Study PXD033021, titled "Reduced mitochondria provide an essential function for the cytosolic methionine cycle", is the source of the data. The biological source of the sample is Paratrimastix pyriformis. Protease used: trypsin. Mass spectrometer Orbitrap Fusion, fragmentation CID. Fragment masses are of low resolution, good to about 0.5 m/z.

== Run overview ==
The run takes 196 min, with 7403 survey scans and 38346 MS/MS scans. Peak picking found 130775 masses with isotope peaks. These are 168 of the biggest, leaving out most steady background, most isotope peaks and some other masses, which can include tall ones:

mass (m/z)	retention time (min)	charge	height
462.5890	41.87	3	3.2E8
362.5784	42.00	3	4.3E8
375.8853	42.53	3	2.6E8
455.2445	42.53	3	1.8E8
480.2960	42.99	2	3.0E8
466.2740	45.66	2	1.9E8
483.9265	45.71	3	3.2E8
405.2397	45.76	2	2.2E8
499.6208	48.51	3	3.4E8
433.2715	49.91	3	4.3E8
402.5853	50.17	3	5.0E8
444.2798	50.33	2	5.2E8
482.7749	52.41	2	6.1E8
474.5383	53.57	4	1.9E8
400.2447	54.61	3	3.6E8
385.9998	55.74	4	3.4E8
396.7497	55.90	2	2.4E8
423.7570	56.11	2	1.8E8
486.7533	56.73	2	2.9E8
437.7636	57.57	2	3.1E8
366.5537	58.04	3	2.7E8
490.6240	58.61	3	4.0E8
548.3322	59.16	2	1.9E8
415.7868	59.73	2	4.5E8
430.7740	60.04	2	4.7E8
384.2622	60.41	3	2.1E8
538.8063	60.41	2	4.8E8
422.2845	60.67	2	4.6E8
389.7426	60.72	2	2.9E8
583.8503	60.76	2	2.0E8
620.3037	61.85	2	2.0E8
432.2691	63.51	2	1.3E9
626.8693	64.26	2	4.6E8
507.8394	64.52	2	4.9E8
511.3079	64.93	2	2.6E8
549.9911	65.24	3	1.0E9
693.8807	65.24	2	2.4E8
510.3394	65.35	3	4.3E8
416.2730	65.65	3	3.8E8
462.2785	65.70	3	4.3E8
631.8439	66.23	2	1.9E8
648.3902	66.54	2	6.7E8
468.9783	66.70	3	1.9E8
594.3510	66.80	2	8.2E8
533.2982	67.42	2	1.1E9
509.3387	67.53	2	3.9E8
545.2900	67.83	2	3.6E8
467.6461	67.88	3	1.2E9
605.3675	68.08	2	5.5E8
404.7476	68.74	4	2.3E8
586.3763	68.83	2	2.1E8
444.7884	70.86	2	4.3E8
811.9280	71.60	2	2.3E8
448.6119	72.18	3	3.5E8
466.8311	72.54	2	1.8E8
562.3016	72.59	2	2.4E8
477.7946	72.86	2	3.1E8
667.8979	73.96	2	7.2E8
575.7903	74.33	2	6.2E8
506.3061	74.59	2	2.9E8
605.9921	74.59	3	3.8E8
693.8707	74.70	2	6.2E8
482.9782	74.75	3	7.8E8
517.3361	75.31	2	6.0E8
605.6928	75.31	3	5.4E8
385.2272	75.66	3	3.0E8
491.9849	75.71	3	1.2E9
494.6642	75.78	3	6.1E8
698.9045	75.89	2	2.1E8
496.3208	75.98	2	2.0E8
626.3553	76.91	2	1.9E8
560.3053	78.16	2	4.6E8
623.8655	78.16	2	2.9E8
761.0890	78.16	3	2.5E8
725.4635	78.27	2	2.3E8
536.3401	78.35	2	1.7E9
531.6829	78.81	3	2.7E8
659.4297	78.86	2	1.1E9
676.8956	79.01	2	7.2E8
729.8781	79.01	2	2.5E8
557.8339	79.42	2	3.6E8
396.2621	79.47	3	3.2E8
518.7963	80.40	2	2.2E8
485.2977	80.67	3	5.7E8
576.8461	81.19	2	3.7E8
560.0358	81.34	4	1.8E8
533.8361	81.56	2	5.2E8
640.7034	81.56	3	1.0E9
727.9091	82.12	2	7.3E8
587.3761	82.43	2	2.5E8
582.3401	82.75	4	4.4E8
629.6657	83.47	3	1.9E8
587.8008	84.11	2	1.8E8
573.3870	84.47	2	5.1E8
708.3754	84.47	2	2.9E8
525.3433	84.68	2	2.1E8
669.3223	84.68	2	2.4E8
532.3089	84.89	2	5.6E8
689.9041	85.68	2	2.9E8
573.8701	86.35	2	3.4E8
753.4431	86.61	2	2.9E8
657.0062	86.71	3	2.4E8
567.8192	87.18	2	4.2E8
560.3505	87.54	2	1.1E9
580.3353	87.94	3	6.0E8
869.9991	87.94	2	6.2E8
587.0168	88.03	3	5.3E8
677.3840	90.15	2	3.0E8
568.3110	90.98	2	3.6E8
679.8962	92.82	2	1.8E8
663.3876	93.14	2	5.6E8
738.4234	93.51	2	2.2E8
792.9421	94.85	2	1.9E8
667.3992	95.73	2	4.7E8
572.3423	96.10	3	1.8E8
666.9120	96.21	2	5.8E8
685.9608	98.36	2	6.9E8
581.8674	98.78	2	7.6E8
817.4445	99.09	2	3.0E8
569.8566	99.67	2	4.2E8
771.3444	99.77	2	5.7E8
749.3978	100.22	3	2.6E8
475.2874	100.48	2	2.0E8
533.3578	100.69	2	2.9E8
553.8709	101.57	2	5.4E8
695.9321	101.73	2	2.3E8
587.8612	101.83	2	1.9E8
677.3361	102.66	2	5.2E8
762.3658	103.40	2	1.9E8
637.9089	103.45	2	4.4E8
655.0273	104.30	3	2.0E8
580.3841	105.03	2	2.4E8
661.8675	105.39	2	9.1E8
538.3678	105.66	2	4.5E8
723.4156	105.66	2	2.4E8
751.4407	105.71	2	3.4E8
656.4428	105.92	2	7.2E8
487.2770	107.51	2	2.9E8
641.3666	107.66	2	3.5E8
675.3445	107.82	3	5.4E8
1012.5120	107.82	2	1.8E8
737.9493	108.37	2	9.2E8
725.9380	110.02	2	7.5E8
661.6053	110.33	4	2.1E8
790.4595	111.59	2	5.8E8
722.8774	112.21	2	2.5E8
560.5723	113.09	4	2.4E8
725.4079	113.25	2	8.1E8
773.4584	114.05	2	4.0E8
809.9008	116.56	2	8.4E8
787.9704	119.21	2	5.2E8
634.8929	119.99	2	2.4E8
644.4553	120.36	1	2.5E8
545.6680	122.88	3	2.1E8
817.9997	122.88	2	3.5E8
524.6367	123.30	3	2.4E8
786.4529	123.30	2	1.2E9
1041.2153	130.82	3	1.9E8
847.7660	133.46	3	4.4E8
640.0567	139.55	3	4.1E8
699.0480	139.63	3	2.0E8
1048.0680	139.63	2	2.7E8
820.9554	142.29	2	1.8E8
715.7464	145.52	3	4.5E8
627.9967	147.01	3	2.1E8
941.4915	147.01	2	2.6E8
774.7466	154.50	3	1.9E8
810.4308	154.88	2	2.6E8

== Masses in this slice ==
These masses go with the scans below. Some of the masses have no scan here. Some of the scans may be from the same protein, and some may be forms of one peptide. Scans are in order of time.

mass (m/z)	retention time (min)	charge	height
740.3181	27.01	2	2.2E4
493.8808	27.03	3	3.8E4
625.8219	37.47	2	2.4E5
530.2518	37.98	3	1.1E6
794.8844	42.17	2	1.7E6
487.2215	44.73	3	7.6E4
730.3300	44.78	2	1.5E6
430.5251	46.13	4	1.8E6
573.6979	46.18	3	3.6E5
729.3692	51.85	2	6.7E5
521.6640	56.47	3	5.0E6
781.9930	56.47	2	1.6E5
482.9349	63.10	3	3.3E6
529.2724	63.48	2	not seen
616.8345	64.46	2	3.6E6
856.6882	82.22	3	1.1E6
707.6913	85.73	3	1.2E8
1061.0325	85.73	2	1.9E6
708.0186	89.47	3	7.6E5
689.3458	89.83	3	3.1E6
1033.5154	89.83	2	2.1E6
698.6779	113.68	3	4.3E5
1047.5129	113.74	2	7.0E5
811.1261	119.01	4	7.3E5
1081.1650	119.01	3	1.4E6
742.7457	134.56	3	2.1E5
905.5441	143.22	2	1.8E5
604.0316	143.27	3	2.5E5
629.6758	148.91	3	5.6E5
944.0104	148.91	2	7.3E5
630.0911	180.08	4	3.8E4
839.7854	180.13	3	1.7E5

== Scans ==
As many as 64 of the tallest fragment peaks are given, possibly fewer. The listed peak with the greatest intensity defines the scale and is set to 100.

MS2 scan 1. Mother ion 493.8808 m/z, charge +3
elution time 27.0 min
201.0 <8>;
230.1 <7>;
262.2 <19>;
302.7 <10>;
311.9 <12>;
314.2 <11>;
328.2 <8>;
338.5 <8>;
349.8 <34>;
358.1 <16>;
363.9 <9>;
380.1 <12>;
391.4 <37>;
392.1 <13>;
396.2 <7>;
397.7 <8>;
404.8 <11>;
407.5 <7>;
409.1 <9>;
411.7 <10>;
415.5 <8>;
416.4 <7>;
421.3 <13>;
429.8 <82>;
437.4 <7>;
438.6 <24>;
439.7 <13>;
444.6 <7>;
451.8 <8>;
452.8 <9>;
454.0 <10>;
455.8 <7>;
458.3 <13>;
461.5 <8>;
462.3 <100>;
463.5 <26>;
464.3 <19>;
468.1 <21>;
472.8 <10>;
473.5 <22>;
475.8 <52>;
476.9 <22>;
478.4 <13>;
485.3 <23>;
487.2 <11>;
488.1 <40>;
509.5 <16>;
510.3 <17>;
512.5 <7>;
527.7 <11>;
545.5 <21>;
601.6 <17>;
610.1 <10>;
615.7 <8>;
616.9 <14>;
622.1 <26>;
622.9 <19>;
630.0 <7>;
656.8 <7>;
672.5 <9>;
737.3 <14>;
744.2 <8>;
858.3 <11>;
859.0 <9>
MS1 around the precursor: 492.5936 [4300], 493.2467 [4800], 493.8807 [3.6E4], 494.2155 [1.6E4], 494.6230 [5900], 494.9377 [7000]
Candidate: YGHTVNADC(+57.02)AESR
Posterior probability: 99%
Protein: CRE-TAG-53 protein (PAPYR_2922, A0ABQ8UND7)
Assignments: y2 = 262.2, y3 = 391.4, y4 = 462.3, y5++ = 311.9, y6 = 737.3, y7++ = 404.8, b3 = 358.1, b4++ = 230.1, b6 = 672.5, b8 = 858.3, b8++ = 429.8, b10++ = 545.5, b11++ = 610.1, p-H2O+++ = 488.1, y4 iso1 = 463.5

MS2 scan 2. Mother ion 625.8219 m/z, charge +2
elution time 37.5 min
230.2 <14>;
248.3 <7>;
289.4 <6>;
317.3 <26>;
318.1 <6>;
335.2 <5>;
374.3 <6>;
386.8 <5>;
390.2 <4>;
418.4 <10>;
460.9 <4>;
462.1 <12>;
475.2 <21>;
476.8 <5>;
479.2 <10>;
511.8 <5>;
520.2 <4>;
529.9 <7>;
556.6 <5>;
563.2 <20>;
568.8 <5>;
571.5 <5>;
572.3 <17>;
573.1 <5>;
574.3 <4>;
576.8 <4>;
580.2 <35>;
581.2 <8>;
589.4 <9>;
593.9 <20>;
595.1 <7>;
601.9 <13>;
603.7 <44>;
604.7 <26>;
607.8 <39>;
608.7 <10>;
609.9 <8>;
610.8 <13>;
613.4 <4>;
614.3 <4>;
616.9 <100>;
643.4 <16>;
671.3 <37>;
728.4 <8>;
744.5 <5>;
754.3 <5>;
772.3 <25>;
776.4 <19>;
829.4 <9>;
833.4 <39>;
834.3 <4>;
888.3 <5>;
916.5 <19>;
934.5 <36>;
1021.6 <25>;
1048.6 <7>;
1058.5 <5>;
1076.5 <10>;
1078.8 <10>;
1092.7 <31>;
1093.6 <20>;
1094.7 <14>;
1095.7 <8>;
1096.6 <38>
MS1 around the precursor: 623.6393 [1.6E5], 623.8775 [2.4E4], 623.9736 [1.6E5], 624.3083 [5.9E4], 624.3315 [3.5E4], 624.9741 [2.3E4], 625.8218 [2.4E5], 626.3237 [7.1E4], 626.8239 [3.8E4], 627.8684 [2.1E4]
Candidate: (+229.16)-STGPVTGSC(+57.02)R
Posterior probability: 99%
Protein: CRE-TAG-53 protein (PAPYR_2922, A0ABQ8UND7)
Assignments: y2 = 335.2, y4 = 479.2, y5 = 580.2, y7 = 776.4, y8 = 833.4, y9 = 934.5, b1 = 317.3, b2 = 418.4, b3 = 475.2, b4 = 572.3, b5 = 671.3, b6 = 772.3, b7 = 829.4, b8 = 916.5, b9 = 1076.5, y4-NH3 = 462.1, y5-NH3 = 563.2, b6-H2O = 754.3, b9-H2O = 1058.5, a1 = 289.4, a2 = 390.2, a5 = 643.4, p-H2O++ = 616.9, b4 iso1 = 573.1, y5 iso1 = 581.2, y8 iso1 = 834.3

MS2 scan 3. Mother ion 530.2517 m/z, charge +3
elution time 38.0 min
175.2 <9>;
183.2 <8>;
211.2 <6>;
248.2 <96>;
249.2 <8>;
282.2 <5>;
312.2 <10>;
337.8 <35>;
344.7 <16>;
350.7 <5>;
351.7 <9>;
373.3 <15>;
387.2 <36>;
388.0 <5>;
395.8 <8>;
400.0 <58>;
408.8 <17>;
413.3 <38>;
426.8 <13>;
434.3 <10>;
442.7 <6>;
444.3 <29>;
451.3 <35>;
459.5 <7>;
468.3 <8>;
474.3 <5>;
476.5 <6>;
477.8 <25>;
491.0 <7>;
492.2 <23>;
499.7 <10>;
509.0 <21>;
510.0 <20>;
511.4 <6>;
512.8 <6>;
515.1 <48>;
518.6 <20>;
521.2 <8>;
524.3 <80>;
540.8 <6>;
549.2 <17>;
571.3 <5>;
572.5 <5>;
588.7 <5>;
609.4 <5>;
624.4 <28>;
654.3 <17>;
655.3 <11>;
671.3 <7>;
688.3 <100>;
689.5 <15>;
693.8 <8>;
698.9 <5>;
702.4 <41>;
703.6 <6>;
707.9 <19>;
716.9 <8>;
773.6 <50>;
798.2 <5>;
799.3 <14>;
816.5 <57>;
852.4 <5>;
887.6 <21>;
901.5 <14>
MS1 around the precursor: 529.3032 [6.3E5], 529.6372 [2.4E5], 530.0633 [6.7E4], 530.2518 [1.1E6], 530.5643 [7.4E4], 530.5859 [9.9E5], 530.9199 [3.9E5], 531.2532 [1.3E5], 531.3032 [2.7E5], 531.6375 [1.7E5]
Candidate: unknown

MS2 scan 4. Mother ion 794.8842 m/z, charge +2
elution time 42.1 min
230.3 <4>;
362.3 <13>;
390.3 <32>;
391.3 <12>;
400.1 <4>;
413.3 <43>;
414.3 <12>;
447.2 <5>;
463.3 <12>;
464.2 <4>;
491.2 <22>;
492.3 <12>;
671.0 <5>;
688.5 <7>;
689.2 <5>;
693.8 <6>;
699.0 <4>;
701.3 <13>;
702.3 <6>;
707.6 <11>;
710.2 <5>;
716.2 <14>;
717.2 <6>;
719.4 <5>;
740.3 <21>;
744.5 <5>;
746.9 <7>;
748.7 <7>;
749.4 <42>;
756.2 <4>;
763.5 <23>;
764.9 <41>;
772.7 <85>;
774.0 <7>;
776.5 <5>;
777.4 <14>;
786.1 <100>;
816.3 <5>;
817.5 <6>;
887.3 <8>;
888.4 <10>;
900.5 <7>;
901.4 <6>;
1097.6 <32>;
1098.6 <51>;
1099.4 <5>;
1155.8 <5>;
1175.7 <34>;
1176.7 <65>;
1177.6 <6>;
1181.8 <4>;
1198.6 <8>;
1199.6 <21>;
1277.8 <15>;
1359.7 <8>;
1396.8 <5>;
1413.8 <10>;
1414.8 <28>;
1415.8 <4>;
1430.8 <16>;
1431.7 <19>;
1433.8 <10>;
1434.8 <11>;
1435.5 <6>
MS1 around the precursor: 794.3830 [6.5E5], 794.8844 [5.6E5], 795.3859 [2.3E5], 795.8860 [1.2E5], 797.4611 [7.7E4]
Candidate: (+229.16)-C(+57.02)TPLAQC(+57.02)DTHR at M+1
Posterior probability: 99%
Protein: CRE-TAG-53 protein (PAPYR_2922, A0ABQ8UND7)
Assignments: y3 = 413.3, y5 = 688.5, y6 = 816.3, y7 = 887.3, y9 = 1097.6, y10 = 1198.6, b1 = 390.3, b2 = 491.2, b4 = 701.3, b5 = 772.7, b6 = 900.5, b8 = 1175.7, b10 = 1413.8, b10++ = 707.6, b10-NH3 = 1396.8, a1 = 362.3, a2 = 463.3, a5 = 744.5, b1 iso1 = 391.3, y3 iso1 = 414.3, b4 iso1 = 702.3

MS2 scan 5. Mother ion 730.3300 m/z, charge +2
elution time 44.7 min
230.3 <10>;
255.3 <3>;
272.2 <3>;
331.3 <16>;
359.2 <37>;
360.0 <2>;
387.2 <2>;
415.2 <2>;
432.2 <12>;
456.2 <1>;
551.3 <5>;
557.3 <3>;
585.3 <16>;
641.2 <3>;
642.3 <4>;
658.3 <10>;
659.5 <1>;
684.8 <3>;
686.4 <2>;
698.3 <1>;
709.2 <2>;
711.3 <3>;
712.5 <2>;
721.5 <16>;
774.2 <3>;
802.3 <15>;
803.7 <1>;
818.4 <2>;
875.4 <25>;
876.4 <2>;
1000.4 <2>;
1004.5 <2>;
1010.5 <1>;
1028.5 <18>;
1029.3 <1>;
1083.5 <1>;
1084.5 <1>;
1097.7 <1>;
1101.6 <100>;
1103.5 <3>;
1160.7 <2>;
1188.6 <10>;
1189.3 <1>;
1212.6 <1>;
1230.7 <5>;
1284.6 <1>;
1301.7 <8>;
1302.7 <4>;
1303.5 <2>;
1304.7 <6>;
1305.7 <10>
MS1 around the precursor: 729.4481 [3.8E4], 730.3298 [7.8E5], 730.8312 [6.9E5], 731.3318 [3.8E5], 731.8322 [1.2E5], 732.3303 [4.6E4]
Candidate: (+229.16)-EPEGC(+57.02)PEC(+57.02)PR
Posterior probability: 99%
Protein: CRE-TAG-53 protein (PAPYR_2922, A0ABQ8UND7)
Assignments: y2 = 272.2, y3 = 432.2, y5 = 658.3, y7 = 875.4, y9 = 1101.6, y9++ = 551.3, b1 = 359.2, b3 = 585.3, b4 = 642.3, b5 = 802.3, b7 = 1028.5, b8 = 1188.6, y2-NH3 = 255.3, y3-NH3 = 415.2, y5-NH3 = 641.2, a1 = 331.3, a3 = 557.3, a7 = 1000.4, p-H2O++ = 721.5, y7 iso1 = 876.4, b7 iso1 = 1029.3

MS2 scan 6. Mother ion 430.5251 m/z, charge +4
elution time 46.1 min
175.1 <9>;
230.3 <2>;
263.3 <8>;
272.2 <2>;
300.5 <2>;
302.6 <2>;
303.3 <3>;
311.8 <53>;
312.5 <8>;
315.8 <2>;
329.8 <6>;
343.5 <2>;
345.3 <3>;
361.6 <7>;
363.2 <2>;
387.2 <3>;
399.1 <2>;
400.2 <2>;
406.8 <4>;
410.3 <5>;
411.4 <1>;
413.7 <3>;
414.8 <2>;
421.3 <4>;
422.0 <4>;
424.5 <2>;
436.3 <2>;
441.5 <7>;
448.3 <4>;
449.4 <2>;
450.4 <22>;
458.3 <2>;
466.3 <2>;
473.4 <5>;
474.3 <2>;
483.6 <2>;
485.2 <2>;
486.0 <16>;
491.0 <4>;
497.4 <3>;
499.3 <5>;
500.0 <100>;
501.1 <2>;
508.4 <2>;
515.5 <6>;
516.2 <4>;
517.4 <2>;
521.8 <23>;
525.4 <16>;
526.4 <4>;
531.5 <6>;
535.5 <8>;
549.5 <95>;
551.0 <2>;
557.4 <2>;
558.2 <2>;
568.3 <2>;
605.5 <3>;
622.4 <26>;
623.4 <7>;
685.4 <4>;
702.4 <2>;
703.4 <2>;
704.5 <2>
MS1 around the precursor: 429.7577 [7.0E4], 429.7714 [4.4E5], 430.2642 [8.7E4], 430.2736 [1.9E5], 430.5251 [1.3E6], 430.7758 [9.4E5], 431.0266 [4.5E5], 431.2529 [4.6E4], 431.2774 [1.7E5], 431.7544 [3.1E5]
Candidate: (+229.16)-AK(+229.16)PGSVVPPPRR
Posterior probability: 99%
Protein: CRE-TAG-53 protein (PAPYR_2922, A0ABQ8UND7)
Assignments: y1 = 175.1, y4 = 525.4, y5 = 622.4, y5++ = 311.8, y10++ = 531.5, b5++ = 450.4, b6++ = 500.0, b7++ = 549.5, y4 iso1 = 526.4, y5 iso1 = 623.4

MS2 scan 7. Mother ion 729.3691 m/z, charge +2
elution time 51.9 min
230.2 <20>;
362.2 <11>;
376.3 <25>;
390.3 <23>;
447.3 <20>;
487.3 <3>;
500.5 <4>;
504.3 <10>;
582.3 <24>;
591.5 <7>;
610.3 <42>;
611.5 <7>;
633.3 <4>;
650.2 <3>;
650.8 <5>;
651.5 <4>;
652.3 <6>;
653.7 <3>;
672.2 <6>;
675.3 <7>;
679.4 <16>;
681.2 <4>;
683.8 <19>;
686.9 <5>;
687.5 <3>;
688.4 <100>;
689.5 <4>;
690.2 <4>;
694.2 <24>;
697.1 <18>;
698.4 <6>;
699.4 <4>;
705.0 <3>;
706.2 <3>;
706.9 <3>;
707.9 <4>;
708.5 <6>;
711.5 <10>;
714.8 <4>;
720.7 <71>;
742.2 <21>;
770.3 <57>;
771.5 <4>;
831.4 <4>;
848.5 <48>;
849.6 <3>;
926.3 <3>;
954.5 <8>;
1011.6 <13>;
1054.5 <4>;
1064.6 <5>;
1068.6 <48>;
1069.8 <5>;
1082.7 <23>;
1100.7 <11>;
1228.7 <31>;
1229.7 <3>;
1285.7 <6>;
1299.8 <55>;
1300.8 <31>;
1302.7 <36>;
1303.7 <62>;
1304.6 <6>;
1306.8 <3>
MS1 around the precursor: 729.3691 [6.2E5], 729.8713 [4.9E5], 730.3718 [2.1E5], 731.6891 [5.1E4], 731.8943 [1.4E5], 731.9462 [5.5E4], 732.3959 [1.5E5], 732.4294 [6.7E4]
Candidate: (+229.16)-C(+57.02)GYC(+57.02)PSQK(+229.16)
Posterior probability: 99%
Protein: CRE-TAG-53 protein (PAPYR_2922, A0ABQ8UND7)
Assignments: y1 = 376.3, y2 = 504.3, y3 = 591.5, y4 = 688.4, y5 = 848.5, y6 = 1011.6, y7 = 1068.6, b1 = 390.3, b2 = 447.3, b3 = 610.3, b4 = 770.3, b6 = 954.5, y2-NH3 = 487.3, y5-NH3 = 831.4, b7-H2O = 1064.6, a1 = 362.2, a3 = 582.3, p-H2O++ = 720.7, y4 iso1 = 689.5, b4 iso1 = 771.5, y5 iso1 = 849.6, y7 iso1 = 1069.8

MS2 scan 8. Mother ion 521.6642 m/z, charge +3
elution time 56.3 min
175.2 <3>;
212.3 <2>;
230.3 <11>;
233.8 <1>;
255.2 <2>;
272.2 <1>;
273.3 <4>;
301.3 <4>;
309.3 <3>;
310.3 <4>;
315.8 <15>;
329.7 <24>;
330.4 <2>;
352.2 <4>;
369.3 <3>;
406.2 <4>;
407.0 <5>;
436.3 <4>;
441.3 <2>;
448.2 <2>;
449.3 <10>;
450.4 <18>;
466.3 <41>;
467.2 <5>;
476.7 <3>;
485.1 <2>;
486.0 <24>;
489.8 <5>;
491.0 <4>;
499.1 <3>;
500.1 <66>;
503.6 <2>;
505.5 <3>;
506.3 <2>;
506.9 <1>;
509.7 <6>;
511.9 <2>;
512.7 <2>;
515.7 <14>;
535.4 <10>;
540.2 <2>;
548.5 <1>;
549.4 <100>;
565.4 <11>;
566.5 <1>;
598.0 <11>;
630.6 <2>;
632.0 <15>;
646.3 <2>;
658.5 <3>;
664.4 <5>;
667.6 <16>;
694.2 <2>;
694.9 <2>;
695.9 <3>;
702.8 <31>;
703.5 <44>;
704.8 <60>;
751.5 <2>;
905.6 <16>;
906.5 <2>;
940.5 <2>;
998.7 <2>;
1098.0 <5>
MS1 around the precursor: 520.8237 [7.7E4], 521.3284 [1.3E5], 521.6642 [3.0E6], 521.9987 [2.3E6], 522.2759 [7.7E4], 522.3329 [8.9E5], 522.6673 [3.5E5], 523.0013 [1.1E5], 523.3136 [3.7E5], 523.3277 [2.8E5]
Against scan 6, the neutral mass is about 156.10 Da lighter. Shared peaks include that scan's b5++, b6++, b7++ and y1. Shifted by that mass: that scan's y4 to 369.3 (y3 here), y5 to 466.3 (y4 here).
Candidate: (+229.16)-AK(+229.16)PGSVVPPPR
Posterior probability: 99%
Protein: CRE-TAG-53 protein (PAPYR_2922, A0ABQ8UND7)
Assignments: y1 = 175.2, y2 = 272.2, y3 = 369.3, y4 = 466.3, y5 = 565.4, y6 = 664.4, y7 = 751.5, y9 = 905.6, y10++ = 632.0, b1 = 301.3, b2 = 658.5, b2++ = 329.7, b4++ = 407.0, b5++ = 450.4, b6++ = 500.1, b7++ = 549.4, b8++ = 598.0, b10++ = 694.9, y2-NH3 = 255.2, y3-NH3 = 352.2, y4-NH3 = 449.3, b5-H2O++ = 441.3, a1 = 273.3, p-H2O+++ = 515.7, y4 iso1 = 467.2, y5 iso1 = 566.5, y9 iso1 = 906.5

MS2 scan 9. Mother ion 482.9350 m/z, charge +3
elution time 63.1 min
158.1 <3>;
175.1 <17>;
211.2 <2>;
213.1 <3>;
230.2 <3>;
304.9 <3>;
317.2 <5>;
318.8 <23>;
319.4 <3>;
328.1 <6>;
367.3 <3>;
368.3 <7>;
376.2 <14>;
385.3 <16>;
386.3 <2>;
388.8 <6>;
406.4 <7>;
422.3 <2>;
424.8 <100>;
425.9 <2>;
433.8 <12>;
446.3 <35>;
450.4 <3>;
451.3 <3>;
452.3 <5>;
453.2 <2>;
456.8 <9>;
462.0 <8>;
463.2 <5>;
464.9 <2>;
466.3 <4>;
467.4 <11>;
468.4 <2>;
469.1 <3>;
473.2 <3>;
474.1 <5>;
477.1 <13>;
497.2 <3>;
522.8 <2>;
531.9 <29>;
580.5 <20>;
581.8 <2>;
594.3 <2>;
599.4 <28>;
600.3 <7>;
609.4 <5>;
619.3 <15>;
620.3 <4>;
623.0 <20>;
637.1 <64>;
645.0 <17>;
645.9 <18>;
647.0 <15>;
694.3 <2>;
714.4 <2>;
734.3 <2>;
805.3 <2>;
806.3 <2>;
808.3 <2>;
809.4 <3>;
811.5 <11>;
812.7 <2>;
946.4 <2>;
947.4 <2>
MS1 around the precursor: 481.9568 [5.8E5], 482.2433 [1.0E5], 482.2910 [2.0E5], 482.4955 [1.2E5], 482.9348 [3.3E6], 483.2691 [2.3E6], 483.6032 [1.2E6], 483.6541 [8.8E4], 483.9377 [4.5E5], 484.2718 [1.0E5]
Candidate: (+229.16)-SYRPDDVPLR
Posterior probability: 99%
Protein: CRE-TAG-53 protein (PAPYR_2922, A0ABQ8UND7)
Assignments: y1 = 175.1, y3 = 385.3, y5 = 599.4, y6 = 714.4, y7 = 811.5, y7++ = 406.4, b1 = 317.2, b3++ = 318.8, b5++ = 424.8, b7++ = 531.9, b8++ = 580.5, b9++ = 637.1, y1-NH3 = 158.1, y3-NH3 = 368.3, y4-H2O = 466.3, y4-NH3 = 467.4, b3-NH3 = 619.3, a2 = 452.3, p-H2O+++ = 477.1, y3 iso1 = 386.3, y4-NH3 iso1 = 468.4, y5 iso1 = 600.3, b3-NH3 iso1 = 620.3, y7 iso1 = 812.7

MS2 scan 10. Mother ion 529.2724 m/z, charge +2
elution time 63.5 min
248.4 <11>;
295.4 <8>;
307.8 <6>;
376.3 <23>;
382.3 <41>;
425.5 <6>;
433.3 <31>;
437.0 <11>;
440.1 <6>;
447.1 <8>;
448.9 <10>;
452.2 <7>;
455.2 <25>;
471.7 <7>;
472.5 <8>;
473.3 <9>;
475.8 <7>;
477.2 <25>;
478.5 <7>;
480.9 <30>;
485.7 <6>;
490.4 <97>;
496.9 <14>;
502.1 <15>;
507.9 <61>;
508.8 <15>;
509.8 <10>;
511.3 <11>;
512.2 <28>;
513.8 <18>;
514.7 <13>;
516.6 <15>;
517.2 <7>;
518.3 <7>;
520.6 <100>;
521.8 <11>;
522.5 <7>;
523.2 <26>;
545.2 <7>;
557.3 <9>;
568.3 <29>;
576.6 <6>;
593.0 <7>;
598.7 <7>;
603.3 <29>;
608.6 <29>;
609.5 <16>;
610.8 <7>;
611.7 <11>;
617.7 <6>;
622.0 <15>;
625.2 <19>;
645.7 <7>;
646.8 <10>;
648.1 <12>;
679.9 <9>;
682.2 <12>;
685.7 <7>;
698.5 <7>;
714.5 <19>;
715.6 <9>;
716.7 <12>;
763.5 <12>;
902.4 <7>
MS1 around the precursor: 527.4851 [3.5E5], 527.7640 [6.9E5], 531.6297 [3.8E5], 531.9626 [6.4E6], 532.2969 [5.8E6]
Candidate: MYC(+57.02)LGGK(+229.16)
Posterior probability: 95%
Protein: CRE-TAG-53 protein (PAPYR_2922, A0ABQ8UND7)
Assignments: y1 = 376.3, y2 = 433.3, y3 = 490.4, y4 = 603.3, y5 = 763.5, y5++ = 382.3, b3 = 455.2, b4 = 568.3, b5 = 625.2, b6 = 682.2, p-H2O++ = 520.6

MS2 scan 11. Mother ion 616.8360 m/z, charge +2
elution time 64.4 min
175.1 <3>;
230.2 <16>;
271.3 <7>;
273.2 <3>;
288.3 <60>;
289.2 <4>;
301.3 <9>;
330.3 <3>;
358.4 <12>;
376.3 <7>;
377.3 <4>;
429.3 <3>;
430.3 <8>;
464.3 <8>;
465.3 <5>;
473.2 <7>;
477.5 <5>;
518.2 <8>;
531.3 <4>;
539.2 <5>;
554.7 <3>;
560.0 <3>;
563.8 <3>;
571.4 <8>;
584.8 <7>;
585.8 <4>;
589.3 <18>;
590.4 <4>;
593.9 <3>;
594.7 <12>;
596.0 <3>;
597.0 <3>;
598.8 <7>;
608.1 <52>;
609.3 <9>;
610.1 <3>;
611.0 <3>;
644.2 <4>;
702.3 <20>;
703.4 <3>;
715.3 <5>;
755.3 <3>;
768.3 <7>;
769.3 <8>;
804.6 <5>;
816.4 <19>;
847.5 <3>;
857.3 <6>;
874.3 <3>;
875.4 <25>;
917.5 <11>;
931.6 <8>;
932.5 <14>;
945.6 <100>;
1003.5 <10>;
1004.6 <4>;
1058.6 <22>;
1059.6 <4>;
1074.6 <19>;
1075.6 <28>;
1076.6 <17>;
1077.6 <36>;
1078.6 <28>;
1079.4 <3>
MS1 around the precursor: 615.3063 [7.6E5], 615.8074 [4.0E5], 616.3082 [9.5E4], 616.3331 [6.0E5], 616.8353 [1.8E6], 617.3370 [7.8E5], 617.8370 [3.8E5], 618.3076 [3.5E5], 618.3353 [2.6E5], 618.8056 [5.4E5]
Candidate: (+229.16)-QC(+57.02)ALNELR
Posterior probability: 99%
Protein: Right handed beta helix domain-containing protein (PAPYR_5482, A0ABQ8ULA3)
Assignments: y1 = 175.1, y2 = 288.3, y4 = 531.3, y7 = 875.4, b2 = 518.2, b3 = 589.3, b4 = 702.3, b5 = 816.4, b6 = 945.6, b7 = 1058.6, y2-NH3 = 271.3, b3-H2O = 571.4, a1 = 330.3, a6 = 917.5, b1 or y6++ = 358.4, p-H2O++ = 608.1, b3 iso1 = 590.4, b4 iso1 = 703.4, b7 iso1 = 1059.6

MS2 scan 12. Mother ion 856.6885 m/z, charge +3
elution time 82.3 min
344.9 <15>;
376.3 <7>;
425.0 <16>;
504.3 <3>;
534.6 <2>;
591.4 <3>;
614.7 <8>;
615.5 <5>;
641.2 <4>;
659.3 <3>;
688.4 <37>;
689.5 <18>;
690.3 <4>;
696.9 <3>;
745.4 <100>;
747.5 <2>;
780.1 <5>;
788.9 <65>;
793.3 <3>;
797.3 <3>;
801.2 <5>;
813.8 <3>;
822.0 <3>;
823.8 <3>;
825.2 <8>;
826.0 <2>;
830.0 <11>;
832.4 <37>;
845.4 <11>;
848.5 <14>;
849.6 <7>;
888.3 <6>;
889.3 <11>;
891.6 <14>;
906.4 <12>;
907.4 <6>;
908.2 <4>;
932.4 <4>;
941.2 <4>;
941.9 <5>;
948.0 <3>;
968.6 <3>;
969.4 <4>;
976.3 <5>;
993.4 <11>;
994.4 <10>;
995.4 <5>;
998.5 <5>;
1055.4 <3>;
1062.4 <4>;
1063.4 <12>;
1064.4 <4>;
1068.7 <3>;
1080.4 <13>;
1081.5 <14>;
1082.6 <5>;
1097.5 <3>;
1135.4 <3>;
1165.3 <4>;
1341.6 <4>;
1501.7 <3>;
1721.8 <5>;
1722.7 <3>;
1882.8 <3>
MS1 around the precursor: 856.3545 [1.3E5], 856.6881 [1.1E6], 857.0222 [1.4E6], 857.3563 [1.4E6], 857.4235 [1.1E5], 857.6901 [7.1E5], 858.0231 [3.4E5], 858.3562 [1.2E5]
Relative to scan 7, this peptide measures about 1110.32 Da heavier. The peaks in common include that scan's y1, y2, y3, y4, y5 and y7.
Candidate: NADC(+57.02)GDC(+57.02)LSSPYC(+57.02)GYC(+57.02)PSQK(+229.16)
Posterior probability: 99%
Protein: CRE-TAG-53 protein (PAPYR_2922, A0ABQ8UND7)
Assignments: y1 = 376.3, y2 = 504.3, y3 = 591.4, y4 = 688.4, y4++ = 344.9, y5 = 848.5, y5++ = 425.0, y7 = 1068.7, y8++ = 614.7, y14++ = 968.6, b7 = 793.3, b8 = 906.4, b9 = 993.4, b10 = 1080.4, b8-NH3 = 889.3, b9-NH3 = 976.3, b10-H2O = 1062.4, b10-NH3 = 1063.4, y4 iso1 = 689.5, y5 iso1 = 849.6, b8 iso1 = 907.4, b10-NH3 iso1 = 1064.4

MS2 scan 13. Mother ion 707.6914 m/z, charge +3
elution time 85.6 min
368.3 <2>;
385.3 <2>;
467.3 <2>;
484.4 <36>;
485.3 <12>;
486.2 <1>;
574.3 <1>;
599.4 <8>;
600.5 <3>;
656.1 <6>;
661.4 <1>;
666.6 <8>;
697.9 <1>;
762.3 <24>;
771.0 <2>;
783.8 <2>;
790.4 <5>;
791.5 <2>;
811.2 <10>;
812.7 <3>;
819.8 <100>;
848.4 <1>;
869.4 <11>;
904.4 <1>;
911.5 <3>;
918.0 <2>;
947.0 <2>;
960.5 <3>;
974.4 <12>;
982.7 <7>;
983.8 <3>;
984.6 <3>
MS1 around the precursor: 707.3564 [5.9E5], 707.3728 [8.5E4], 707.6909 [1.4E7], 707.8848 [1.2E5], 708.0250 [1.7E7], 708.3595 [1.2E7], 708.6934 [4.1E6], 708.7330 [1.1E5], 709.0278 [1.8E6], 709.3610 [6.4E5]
Relative to scan 9, this peptide measures about 674.27 Da heavier. Recurring here: scan 9's y3 and y5. Shifted by that mass, divided by the ion's charge: that scan's b3++ to 656.1 (b9++ here), b5++ to 762.3 (b11++ here), b7++ to 869.4 (b13++ here).
Candidate: (+229.16)-ASWSENSYRPDDVPLR
Posterior probability: 99%
Protein: CRE-TAG-53 protein (PAPYR_2922, A0ABQ8UND7)
Assignments: y3 = 385.3, y4 = 484.4, y5 = 599.4, y11++ = 666.6, b3 = 574.3, b4 = 661.4, b5 = 790.4, b9++ = 656.1, b11++ = 762.3, b12++ = 819.8, b13++ = 869.4, b7-NH3 or b15++ = 974.4, y4 iso1 = 485.3, y5 iso1 = 600.5, b5 iso1 = 791.5

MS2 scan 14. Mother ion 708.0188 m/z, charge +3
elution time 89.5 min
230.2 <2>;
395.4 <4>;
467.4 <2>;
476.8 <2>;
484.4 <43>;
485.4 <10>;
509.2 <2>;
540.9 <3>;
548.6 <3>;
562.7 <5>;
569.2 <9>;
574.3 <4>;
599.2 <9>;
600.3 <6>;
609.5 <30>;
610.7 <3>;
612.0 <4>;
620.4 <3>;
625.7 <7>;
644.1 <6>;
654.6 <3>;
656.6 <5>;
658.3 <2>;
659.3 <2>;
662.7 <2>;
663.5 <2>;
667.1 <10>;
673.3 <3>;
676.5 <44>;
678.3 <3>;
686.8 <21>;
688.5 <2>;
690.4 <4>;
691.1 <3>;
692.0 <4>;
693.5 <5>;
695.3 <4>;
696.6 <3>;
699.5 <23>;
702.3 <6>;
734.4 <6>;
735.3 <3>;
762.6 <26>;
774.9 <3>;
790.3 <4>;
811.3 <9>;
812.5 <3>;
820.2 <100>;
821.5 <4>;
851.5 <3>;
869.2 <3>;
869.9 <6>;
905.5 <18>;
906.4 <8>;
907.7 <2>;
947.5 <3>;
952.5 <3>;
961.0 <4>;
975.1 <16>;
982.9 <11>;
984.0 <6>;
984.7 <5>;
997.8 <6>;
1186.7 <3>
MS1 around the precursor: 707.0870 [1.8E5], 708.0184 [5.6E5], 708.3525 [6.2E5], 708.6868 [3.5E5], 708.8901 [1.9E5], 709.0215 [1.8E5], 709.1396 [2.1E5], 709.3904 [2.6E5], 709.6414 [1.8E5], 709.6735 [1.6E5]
Relative to scan 13, this peptide measures about 0.98 Da heavier. Shared peaks include that scan's b3, b5, b11++, b12++, y5 and y11++.
Candidate: (+229.16)-ASWSEN(+0.98)SYRPDDVPLR
Posterior probability: 85%
Runners-up: none of these (15%)
Protein: CRE-TAG-53 protein (PAPYR_2922, A0ABQ8UND7)
Assignments: y5 = 599.2, y7 = 811.3, y10++ = 609.5, y11++ = 667.1, y13++ = 774.9, b3 = 574.3, b5 = 790.3, b6 = 905.5, b11++ = 762.6, b12++ = 820.2, b8-H2O++ = 569.2, y4 or y8++ = 484.4, b6 iso1 = 906.4

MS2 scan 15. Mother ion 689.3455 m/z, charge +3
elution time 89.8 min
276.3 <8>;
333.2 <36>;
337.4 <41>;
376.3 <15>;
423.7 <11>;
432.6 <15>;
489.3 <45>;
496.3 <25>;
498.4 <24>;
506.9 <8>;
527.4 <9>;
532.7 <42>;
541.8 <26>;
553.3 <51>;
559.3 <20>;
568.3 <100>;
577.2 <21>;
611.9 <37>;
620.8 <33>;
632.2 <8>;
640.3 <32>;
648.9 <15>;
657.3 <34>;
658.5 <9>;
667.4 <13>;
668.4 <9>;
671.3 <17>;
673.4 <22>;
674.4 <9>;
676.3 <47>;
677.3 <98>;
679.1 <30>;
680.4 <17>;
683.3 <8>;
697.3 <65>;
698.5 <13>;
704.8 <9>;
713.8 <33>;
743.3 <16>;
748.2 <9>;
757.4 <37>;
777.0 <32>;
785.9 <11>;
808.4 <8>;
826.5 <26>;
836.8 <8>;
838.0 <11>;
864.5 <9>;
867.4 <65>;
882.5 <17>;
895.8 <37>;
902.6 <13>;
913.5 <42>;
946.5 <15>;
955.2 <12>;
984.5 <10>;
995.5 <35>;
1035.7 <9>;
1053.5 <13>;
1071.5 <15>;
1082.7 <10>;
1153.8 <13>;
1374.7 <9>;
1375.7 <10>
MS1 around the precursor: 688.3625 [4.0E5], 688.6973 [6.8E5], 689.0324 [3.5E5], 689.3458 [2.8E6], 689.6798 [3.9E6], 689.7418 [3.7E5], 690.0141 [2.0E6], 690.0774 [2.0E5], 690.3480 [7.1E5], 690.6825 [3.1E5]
Candidate: (+229.16)-TLSYSTLSASQ(+0.98)GSGYGTR
Posterior probability: 99%
Protein: CRE-TAG-53 protein (PAPYR_2922, A0ABQ8UND7)
Assignments: y2 = 276.3, y3 = 333.2, y4 = 496.3, y5 = 553.3, y6 = 640.3, y7 = 697.3, y8 = 826.5, y9 = 913.5, y10 = 984.5, y11 = 1071.5, b6 = 882.5, b7 = 995.5, b8 = 1082.7, b9 = 1153.8, b9++ = 577.2, b10++ = 620.8, b12++ = 713.8, b13++ = 757.4, b14++ = 785.9, b15++ = 867.4, b16++ = 895.8, b17++ = 946.5, y7-NH3 = 680.4, y8-H2O = 808.4, y11-H2O++ = 527.4, b6-H2O = 864.5, b9-H2O++ = 568.3, b10-H2O++ = 611.9, b14-H2O++ = 777.0, b4-H2O or b11-H2O++ = 676.3

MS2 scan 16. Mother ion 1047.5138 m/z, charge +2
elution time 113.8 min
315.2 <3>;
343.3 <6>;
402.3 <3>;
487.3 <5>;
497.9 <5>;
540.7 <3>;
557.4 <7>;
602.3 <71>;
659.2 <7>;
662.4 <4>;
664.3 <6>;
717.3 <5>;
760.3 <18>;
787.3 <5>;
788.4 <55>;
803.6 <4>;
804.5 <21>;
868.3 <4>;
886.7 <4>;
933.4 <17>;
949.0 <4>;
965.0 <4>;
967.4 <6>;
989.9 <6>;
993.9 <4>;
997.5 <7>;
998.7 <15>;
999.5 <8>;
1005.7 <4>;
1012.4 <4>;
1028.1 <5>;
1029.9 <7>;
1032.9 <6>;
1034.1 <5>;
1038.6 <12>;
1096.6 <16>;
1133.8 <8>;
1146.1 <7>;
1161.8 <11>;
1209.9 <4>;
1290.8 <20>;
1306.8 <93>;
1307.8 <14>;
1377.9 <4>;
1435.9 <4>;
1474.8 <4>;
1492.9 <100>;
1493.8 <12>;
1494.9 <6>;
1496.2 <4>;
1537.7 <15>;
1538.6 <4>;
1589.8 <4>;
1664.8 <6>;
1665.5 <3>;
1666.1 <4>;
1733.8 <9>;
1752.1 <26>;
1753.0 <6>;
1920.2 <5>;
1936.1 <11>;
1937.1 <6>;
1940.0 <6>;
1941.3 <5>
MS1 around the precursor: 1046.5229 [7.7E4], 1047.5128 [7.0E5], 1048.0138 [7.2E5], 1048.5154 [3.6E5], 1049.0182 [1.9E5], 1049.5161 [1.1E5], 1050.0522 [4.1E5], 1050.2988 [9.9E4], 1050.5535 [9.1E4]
Candidate: (+229.16)-LSGDGEPLYESC(+57.02)PVWR
Posterior probability: 99%
Protein: CRE-TAG-53 protein (PAPYR_2922, A0ABQ8UND7)
Assignments: y4 = 557.4, y5 = 717.3, y6 = 804.5, y7 = 933.4, y8 = 1096.6, y10 = 1306.8, y11 = 1435.9, y12 = 1492.9, y14 = 1664.8, y15 = 1752.1, b3 = 487.3, b4 = 602.3, b6 = 788.4, b8 = 998.7, b9 = 1161.8, b10 = 1290.8, b11 = 1377.9, b12 = 1537.7, b14 = 1733.8, b15 = 1920.2, y6-NH3 = 787.3, y12-H2O = 1474.8, y13-H2O = 1589.8, a1 = 315.2, a2 = 402.3, a6 = 760.3, a9 = 1133.8, p-H2O++ = 1038.6, b8 iso1 = 999.5, y10 iso1 = 1307.8, y12 iso1 = 1493.8, b12 iso1 = 1538.6, y15 iso1 = 1753.0

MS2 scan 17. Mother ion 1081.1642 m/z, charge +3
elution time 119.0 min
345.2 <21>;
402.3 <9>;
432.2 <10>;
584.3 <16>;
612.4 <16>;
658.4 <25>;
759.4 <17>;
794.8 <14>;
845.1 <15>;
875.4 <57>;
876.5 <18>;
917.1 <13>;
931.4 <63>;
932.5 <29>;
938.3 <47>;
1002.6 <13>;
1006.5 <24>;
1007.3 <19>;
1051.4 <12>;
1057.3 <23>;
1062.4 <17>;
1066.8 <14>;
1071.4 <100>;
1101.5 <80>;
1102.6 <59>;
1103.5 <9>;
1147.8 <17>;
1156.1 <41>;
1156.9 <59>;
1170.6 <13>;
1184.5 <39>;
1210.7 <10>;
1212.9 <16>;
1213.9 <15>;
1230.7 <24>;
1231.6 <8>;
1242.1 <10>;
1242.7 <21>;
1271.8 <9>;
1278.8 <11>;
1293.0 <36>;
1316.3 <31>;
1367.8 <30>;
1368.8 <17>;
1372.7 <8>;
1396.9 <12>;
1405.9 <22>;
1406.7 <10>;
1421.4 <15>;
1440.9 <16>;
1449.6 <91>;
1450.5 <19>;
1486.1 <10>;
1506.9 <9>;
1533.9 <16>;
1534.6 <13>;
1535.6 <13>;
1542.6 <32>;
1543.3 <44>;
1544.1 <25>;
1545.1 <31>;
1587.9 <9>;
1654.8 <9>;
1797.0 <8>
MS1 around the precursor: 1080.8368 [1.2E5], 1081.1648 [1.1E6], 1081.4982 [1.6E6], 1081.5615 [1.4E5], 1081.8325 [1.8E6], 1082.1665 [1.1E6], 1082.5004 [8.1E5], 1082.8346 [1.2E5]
Relative to scan 5, this peptide measures about 1781.83 Da heavier. Shared peaks include scan 5's y3, y5, y7 and y9.
Candidate: (+229.16)-DGPIFGDC(+57.02)FEWTK(+229.16)EPEGC(+57.02)PEC(+57.02)PR
Posterior probability: 99%
Protein: CRE-TAG-53 protein (PAPYR_2922, A0ABQ8UND7)
Assignments: y3 = 432.2, y5 = 658.4, y7 = 875.4, y9 = 1101.5, y10 = 1230.7, y11 = 1587.9, y11++ = 794.8, y12++ = 845.1, y13++ = 938.3, y14++ = 1002.6, y16++ = 1156.1, y18++ = 1242.1, y22++ = 1449.6, b1 = 345.2, b2 = 402.3, b4 = 612.4, b5 = 759.4, b7 = 931.4, b10 = 1367.8, b12 = 1654.8, b13++ = 1006.5, b14++ = 1071.4, b16++ = 1184.5, b17++ = 1212.9, b18++ = 1293.0, b20++ = 1405.9, b21++ = 1486.1, b20-H2O++ = 1396.9, a9 = 1210.7, y7 iso1 = 876.5, b7 iso1 = 932.5, y9 iso1 = 1102.6, y10 iso1 = 1231.6, b10 iso1 = 1368.8

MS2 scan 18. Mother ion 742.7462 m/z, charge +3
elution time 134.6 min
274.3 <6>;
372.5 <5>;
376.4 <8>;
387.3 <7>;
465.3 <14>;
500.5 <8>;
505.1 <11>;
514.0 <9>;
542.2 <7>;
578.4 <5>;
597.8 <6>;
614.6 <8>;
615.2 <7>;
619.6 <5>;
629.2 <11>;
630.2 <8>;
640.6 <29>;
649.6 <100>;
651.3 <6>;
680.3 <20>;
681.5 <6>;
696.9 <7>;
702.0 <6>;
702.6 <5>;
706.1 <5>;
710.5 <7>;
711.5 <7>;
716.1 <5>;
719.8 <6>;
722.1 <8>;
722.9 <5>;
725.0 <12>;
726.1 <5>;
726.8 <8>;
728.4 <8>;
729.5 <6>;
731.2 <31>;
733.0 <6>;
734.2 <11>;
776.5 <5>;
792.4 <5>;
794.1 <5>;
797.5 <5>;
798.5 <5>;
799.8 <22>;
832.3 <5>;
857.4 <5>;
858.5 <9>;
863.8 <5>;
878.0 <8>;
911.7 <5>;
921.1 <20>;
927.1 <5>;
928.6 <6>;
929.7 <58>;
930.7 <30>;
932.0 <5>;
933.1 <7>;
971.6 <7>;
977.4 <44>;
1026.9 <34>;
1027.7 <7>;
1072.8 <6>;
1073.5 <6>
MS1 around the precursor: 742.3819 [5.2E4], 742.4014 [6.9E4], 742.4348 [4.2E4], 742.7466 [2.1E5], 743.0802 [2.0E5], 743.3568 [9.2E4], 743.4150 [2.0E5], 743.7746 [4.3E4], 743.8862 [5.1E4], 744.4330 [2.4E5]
Candidate: (+229.16)-ALSLEDAPGATDQVELLVR
Posterior probability: 99%
Protein: General transcription factor IIH subunit 4 (PAPYR_2887, A0ABQ8UTI2)
Assignments: y2 = 274.3, y3 = 387.3, y4 = 500.5, y6 = 728.4, y8 = 971.6, y9 = 1072.8, y12++ = 649.6, b4 = 614.6, b6 = 858.5, b7 = 929.7, b7++ = 465.3, b8++ = 514.0, b14++ = 799.8, b17++ = 977.4, y12-H2O++ = 640.6, b18++ or b8 = 1026.9, b7 iso1 = 930.7

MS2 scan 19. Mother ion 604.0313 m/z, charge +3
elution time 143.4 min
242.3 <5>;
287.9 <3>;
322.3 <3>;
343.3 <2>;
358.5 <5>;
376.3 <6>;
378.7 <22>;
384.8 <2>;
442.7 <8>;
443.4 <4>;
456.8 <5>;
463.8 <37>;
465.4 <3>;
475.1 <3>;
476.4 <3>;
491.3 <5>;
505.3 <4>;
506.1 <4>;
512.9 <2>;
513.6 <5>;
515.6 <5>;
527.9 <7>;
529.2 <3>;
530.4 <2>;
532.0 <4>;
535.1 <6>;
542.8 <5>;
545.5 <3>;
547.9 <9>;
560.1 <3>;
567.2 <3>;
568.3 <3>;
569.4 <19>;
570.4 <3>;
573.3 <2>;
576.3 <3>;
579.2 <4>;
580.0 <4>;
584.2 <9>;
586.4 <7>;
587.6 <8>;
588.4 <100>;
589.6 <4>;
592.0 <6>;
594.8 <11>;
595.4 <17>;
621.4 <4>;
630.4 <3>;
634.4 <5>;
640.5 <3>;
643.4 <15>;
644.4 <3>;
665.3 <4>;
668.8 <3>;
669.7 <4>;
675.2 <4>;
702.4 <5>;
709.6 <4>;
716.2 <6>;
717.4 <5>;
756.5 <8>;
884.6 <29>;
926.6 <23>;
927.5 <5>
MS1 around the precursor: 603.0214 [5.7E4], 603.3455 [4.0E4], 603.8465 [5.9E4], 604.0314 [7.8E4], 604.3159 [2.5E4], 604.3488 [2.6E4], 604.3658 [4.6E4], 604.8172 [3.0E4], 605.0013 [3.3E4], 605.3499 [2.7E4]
Candidate: (+229.16)-ATQLLQPLFPPLSR
Posterior probability: 90%
Protein: Phospholipase carboxylesterase (PAPYR_3797, A0ABQ8ULL1)
Assignments: y5 = 569.4, y8 = 926.6, y8++ = 463.8, y9++ = 527.9, y10++ = 584.2, b4 = 643.4, b5 = 756.5, b5++ = 378.7, b6 = 884.6, b8++ = 547.9, y5 iso1 = 570.4, b4 iso1 = 644.4, y8 iso1 = 927.5

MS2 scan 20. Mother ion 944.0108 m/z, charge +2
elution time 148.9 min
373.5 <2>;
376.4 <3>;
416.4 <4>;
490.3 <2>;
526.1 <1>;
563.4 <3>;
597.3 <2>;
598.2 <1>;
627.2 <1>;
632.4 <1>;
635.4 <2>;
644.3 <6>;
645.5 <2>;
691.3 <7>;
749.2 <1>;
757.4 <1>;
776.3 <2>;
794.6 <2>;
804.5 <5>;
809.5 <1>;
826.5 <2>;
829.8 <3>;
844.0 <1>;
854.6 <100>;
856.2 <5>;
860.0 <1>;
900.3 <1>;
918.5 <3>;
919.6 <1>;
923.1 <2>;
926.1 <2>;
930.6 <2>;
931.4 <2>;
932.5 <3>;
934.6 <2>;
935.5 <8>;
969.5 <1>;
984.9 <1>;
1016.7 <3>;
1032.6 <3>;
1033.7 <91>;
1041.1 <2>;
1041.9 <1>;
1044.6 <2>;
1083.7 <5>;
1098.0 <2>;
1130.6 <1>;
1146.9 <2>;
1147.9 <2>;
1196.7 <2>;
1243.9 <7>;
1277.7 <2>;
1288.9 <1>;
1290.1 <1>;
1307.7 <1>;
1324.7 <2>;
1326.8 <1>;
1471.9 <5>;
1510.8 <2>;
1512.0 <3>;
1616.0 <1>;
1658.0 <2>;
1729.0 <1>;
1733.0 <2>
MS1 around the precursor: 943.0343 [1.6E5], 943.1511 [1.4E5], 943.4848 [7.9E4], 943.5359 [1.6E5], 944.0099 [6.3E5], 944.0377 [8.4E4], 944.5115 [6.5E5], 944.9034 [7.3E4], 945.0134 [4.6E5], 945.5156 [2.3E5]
Candidate: (+229.16)-WFQINDPLPFQPR
Posterior probability: 99%
Protein: CRE-TAG-53 protein (PAPYR_2922, A0ABQ8UND7)
Assignments: y5 = 644.3, y7 = 854.6, y9 = 1083.7, y10 = 1196.7, y11 = 1324.7, y12 = 1471.9, b1 = 416.4, b2 = 563.4, b3 = 691.3, b4 = 804.5, b5 = 918.5, b6 = 1033.7, b8 = 1243.9, b6-NH3 = 1016.7, y5 iso1 = 645.5, b5 iso1 = 919.6

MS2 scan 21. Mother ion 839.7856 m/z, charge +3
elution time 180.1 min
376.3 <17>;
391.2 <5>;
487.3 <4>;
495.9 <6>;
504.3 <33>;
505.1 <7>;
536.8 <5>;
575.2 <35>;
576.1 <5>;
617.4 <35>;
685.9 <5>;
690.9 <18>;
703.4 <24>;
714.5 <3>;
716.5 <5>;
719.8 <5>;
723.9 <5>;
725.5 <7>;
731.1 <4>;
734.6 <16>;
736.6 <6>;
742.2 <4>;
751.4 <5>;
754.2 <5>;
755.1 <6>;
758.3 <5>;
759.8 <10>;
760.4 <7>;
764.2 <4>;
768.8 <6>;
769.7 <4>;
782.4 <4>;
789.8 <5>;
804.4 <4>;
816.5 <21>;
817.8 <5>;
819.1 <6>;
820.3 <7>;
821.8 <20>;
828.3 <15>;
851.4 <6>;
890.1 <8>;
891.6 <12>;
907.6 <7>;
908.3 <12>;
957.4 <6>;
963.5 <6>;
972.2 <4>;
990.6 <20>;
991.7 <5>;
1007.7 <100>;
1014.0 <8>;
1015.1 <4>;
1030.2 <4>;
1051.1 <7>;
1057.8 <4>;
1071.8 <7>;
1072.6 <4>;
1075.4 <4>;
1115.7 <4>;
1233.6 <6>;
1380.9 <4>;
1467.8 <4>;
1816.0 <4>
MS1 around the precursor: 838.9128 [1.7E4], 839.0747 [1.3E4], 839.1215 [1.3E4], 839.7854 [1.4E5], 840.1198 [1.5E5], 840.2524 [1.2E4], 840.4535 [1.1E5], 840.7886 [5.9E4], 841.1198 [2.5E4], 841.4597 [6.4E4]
Candidate: (+229.16)-FSLDQAVNEFSSFLQAQK(+229.16)
Posterior probability: 99%
Protein: Phospholipase carboxylesterase (PAPYR_3797, A0ABQ8ULL1)
Assignments: y1 = 376.3, y2 = 504.3, y3 = 575.2, y4 = 703.4, y5 = 816.5, y6 = 963.5, b5 = 820.3, b6 = 891.6, b7 = 990.6, b9 = 1233.6, b9++ = 617.4, b10++ = 690.9, b11 = 1467.8, b11++ = 734.6, b13++ = 851.4, b14++ = 908.3, b15++ = 972.2, b16++ = 1007.7, y2-NH3 = 487.3, b11-H2O++ = 725.5, b12-H2O++ = 768.8, y3 iso1 = 576.1, b7 iso1 = 991.7

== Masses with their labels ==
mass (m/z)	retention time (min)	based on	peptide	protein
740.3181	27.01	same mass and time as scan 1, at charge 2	YGHTVNADC(+57.02)AESR	CRE-TAG-53 protein (A0ABQ8UND7)
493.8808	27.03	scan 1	YGHTVNADC(+57.02)AESR	CRE-TAG-53 protein (A0ABQ8UND7)
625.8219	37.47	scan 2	(+229.16)-STGPVTGSC(+57.02)R	CRE-TAG-53 protein (A0ABQ8UND7)
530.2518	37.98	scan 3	unassigned	-
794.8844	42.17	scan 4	(+229.16)-C(+57.02)TPLAQC(+57.02)DTHR at M+1	CRE-TAG-53 protein (A0ABQ8UND7)
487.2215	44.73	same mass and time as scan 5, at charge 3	(+229.16)-EPEGC(+57.02)PEC(+57.02)PR	CRE-TAG-53 protein (A0ABQ8UND7)
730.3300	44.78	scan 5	(+229.16)-EPEGC(+57.02)PEC(+57.02)PR	CRE-TAG-53 protein (A0ABQ8UND7)
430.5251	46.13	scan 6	(+229.16)-AK(+229.16)PGSVVPPPRR	CRE-TAG-53 protein (A0ABQ8UND7)
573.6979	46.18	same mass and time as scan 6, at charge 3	(+229.16)-AK(+229.16)PGSVVPPPRR	CRE-TAG-53 protein (A0ABQ8UND7)
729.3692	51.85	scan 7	(+229.16)-C(+57.02)GYC(+57.02)PSQK(+229.16)	CRE-TAG-53 protein (A0ABQ8UND7)
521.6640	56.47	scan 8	(+229.16)-AK(+229.16)PGSVVPPPR	CRE-TAG-53 protein (A0ABQ8UND7)
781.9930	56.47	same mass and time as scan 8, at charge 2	(+229.16)-AK(+229.16)PGSVVPPPR	CRE-TAG-53 protein (A0ABQ8UND7)
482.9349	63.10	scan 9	(+229.16)-SYRPDDVPLR	CRE-TAG-53 protein (A0ABQ8UND7)
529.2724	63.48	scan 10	MYC(+57.02)LGGK(+229.16)	CRE-TAG-53 protein (A0ABQ8UND7)
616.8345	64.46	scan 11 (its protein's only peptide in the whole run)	(+229.16)-QC(+57.02)ALNELR	Right handed beta helix domain-containing protein (A0ABQ8ULA3) (rests on one peptide)
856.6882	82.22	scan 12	NADC(+57.02)GDC(+57.02)LSSPYC(+57.02)GYC(+57.02)PSQK(+229.16)	CRE-TAG-53 protein (A0ABQ8UND7)
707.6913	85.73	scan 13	(+229.16)-ASWSENSYRPDDVPLR	CRE-TAG-53 protein (A0ABQ8UND7)
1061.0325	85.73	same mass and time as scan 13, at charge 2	(+229.16)-ASWSENSYRPDDVPLR	CRE-TAG-53 protein (A0ABQ8UND7)
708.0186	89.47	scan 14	(+229.16)-ASWSEN(+0.98)SYRPDDVPLR	CRE-TAG-53 protein (A0ABQ8UND7)
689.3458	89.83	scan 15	(+229.16)-TLSYSTLSASQ(+0.98)GSGYGTR	CRE-TAG-53 protein (A0ABQ8UND7)
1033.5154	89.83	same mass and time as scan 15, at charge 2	(+229.16)-TLSYSTLSASQ(+0.98)GSGYGTR	CRE-TAG-53 protein (A0ABQ8UND7)
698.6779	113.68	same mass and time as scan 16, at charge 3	(+229.16)-LSGDGEPLYESC(+57.02)PVWR	CRE-TAG-53 protein (A0ABQ8UND7)
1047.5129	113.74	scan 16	(+229.16)-LSGDGEPLYESC(+57.02)PVWR	CRE-TAG-53 protein (A0ABQ8UND7)
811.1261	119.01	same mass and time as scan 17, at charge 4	(+229.16)-DGPIFGDC(+57.02)FEWTK(+229.16)EPEGC(+57.02)PEC(+57.02)PR	CRE-TAG-53 protein (A0ABQ8UND7)
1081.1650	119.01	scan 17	(+229.16)-DGPIFGDC(+57.02)FEWTK(+229.16)EPEGC(+57.02)PEC(+57.02)PR	CRE-TAG-53 protein (A0ABQ8UND7)
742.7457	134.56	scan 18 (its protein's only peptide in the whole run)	(+229.16)-ALSLEDAPGATDQVELLVR	General transcription factor IIH subunit 4 (A0ABQ8UTI2) (rests on one peptide)
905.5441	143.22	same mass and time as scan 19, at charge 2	(+229.16)-ATQLLQPLFPPLSR	Phospholipase carboxylesterase (A0ABQ8ULL1)
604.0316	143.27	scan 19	(+229.16)-ATQLLQPLFPPLSR	Phospholipase carboxylesterase (A0ABQ8ULL1)
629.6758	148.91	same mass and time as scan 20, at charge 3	(+229.16)-WFQINDPLPFQPR	CRE-TAG-53 protein (A0ABQ8UND7)
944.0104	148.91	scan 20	(+229.16)-WFQINDPLPFQPR	CRE-TAG-53 protein (A0ABQ8UND7)
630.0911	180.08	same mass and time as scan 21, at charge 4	(+229.16)-FSLDQAVNEFSSFLQAQK(+229.16)	Phospholipase carboxylesterase (A0ABQ8ULL1)
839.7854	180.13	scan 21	(+229.16)-FSLDQAVNEFSSFLQAQK(+229.16)	Phospholipase carboxylesterase (A0ABQ8ULL1)

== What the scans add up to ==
- Scans 1, 2, 4, 5, 6, 7, 8, 9, 10, 12, 13, 14, 15, 16, 17 and 20: 15 peptides of CRE-TAG-53 protein (PAPYR_2922, A0ABQ8UND7). These scans cover residues 83-94, 106-112, 131-156, 242-257, 368-383, 428-470, 533-542, 549-559 and 648-665 of its 665 residues.
- Scans 19 and 21: 2 peptides of Phospholipase carboxylesterase (PAPYR_3797, A0ABQ8ULL1). These scans cover residues 939-956 and 1524-1537 of its 2630 residues.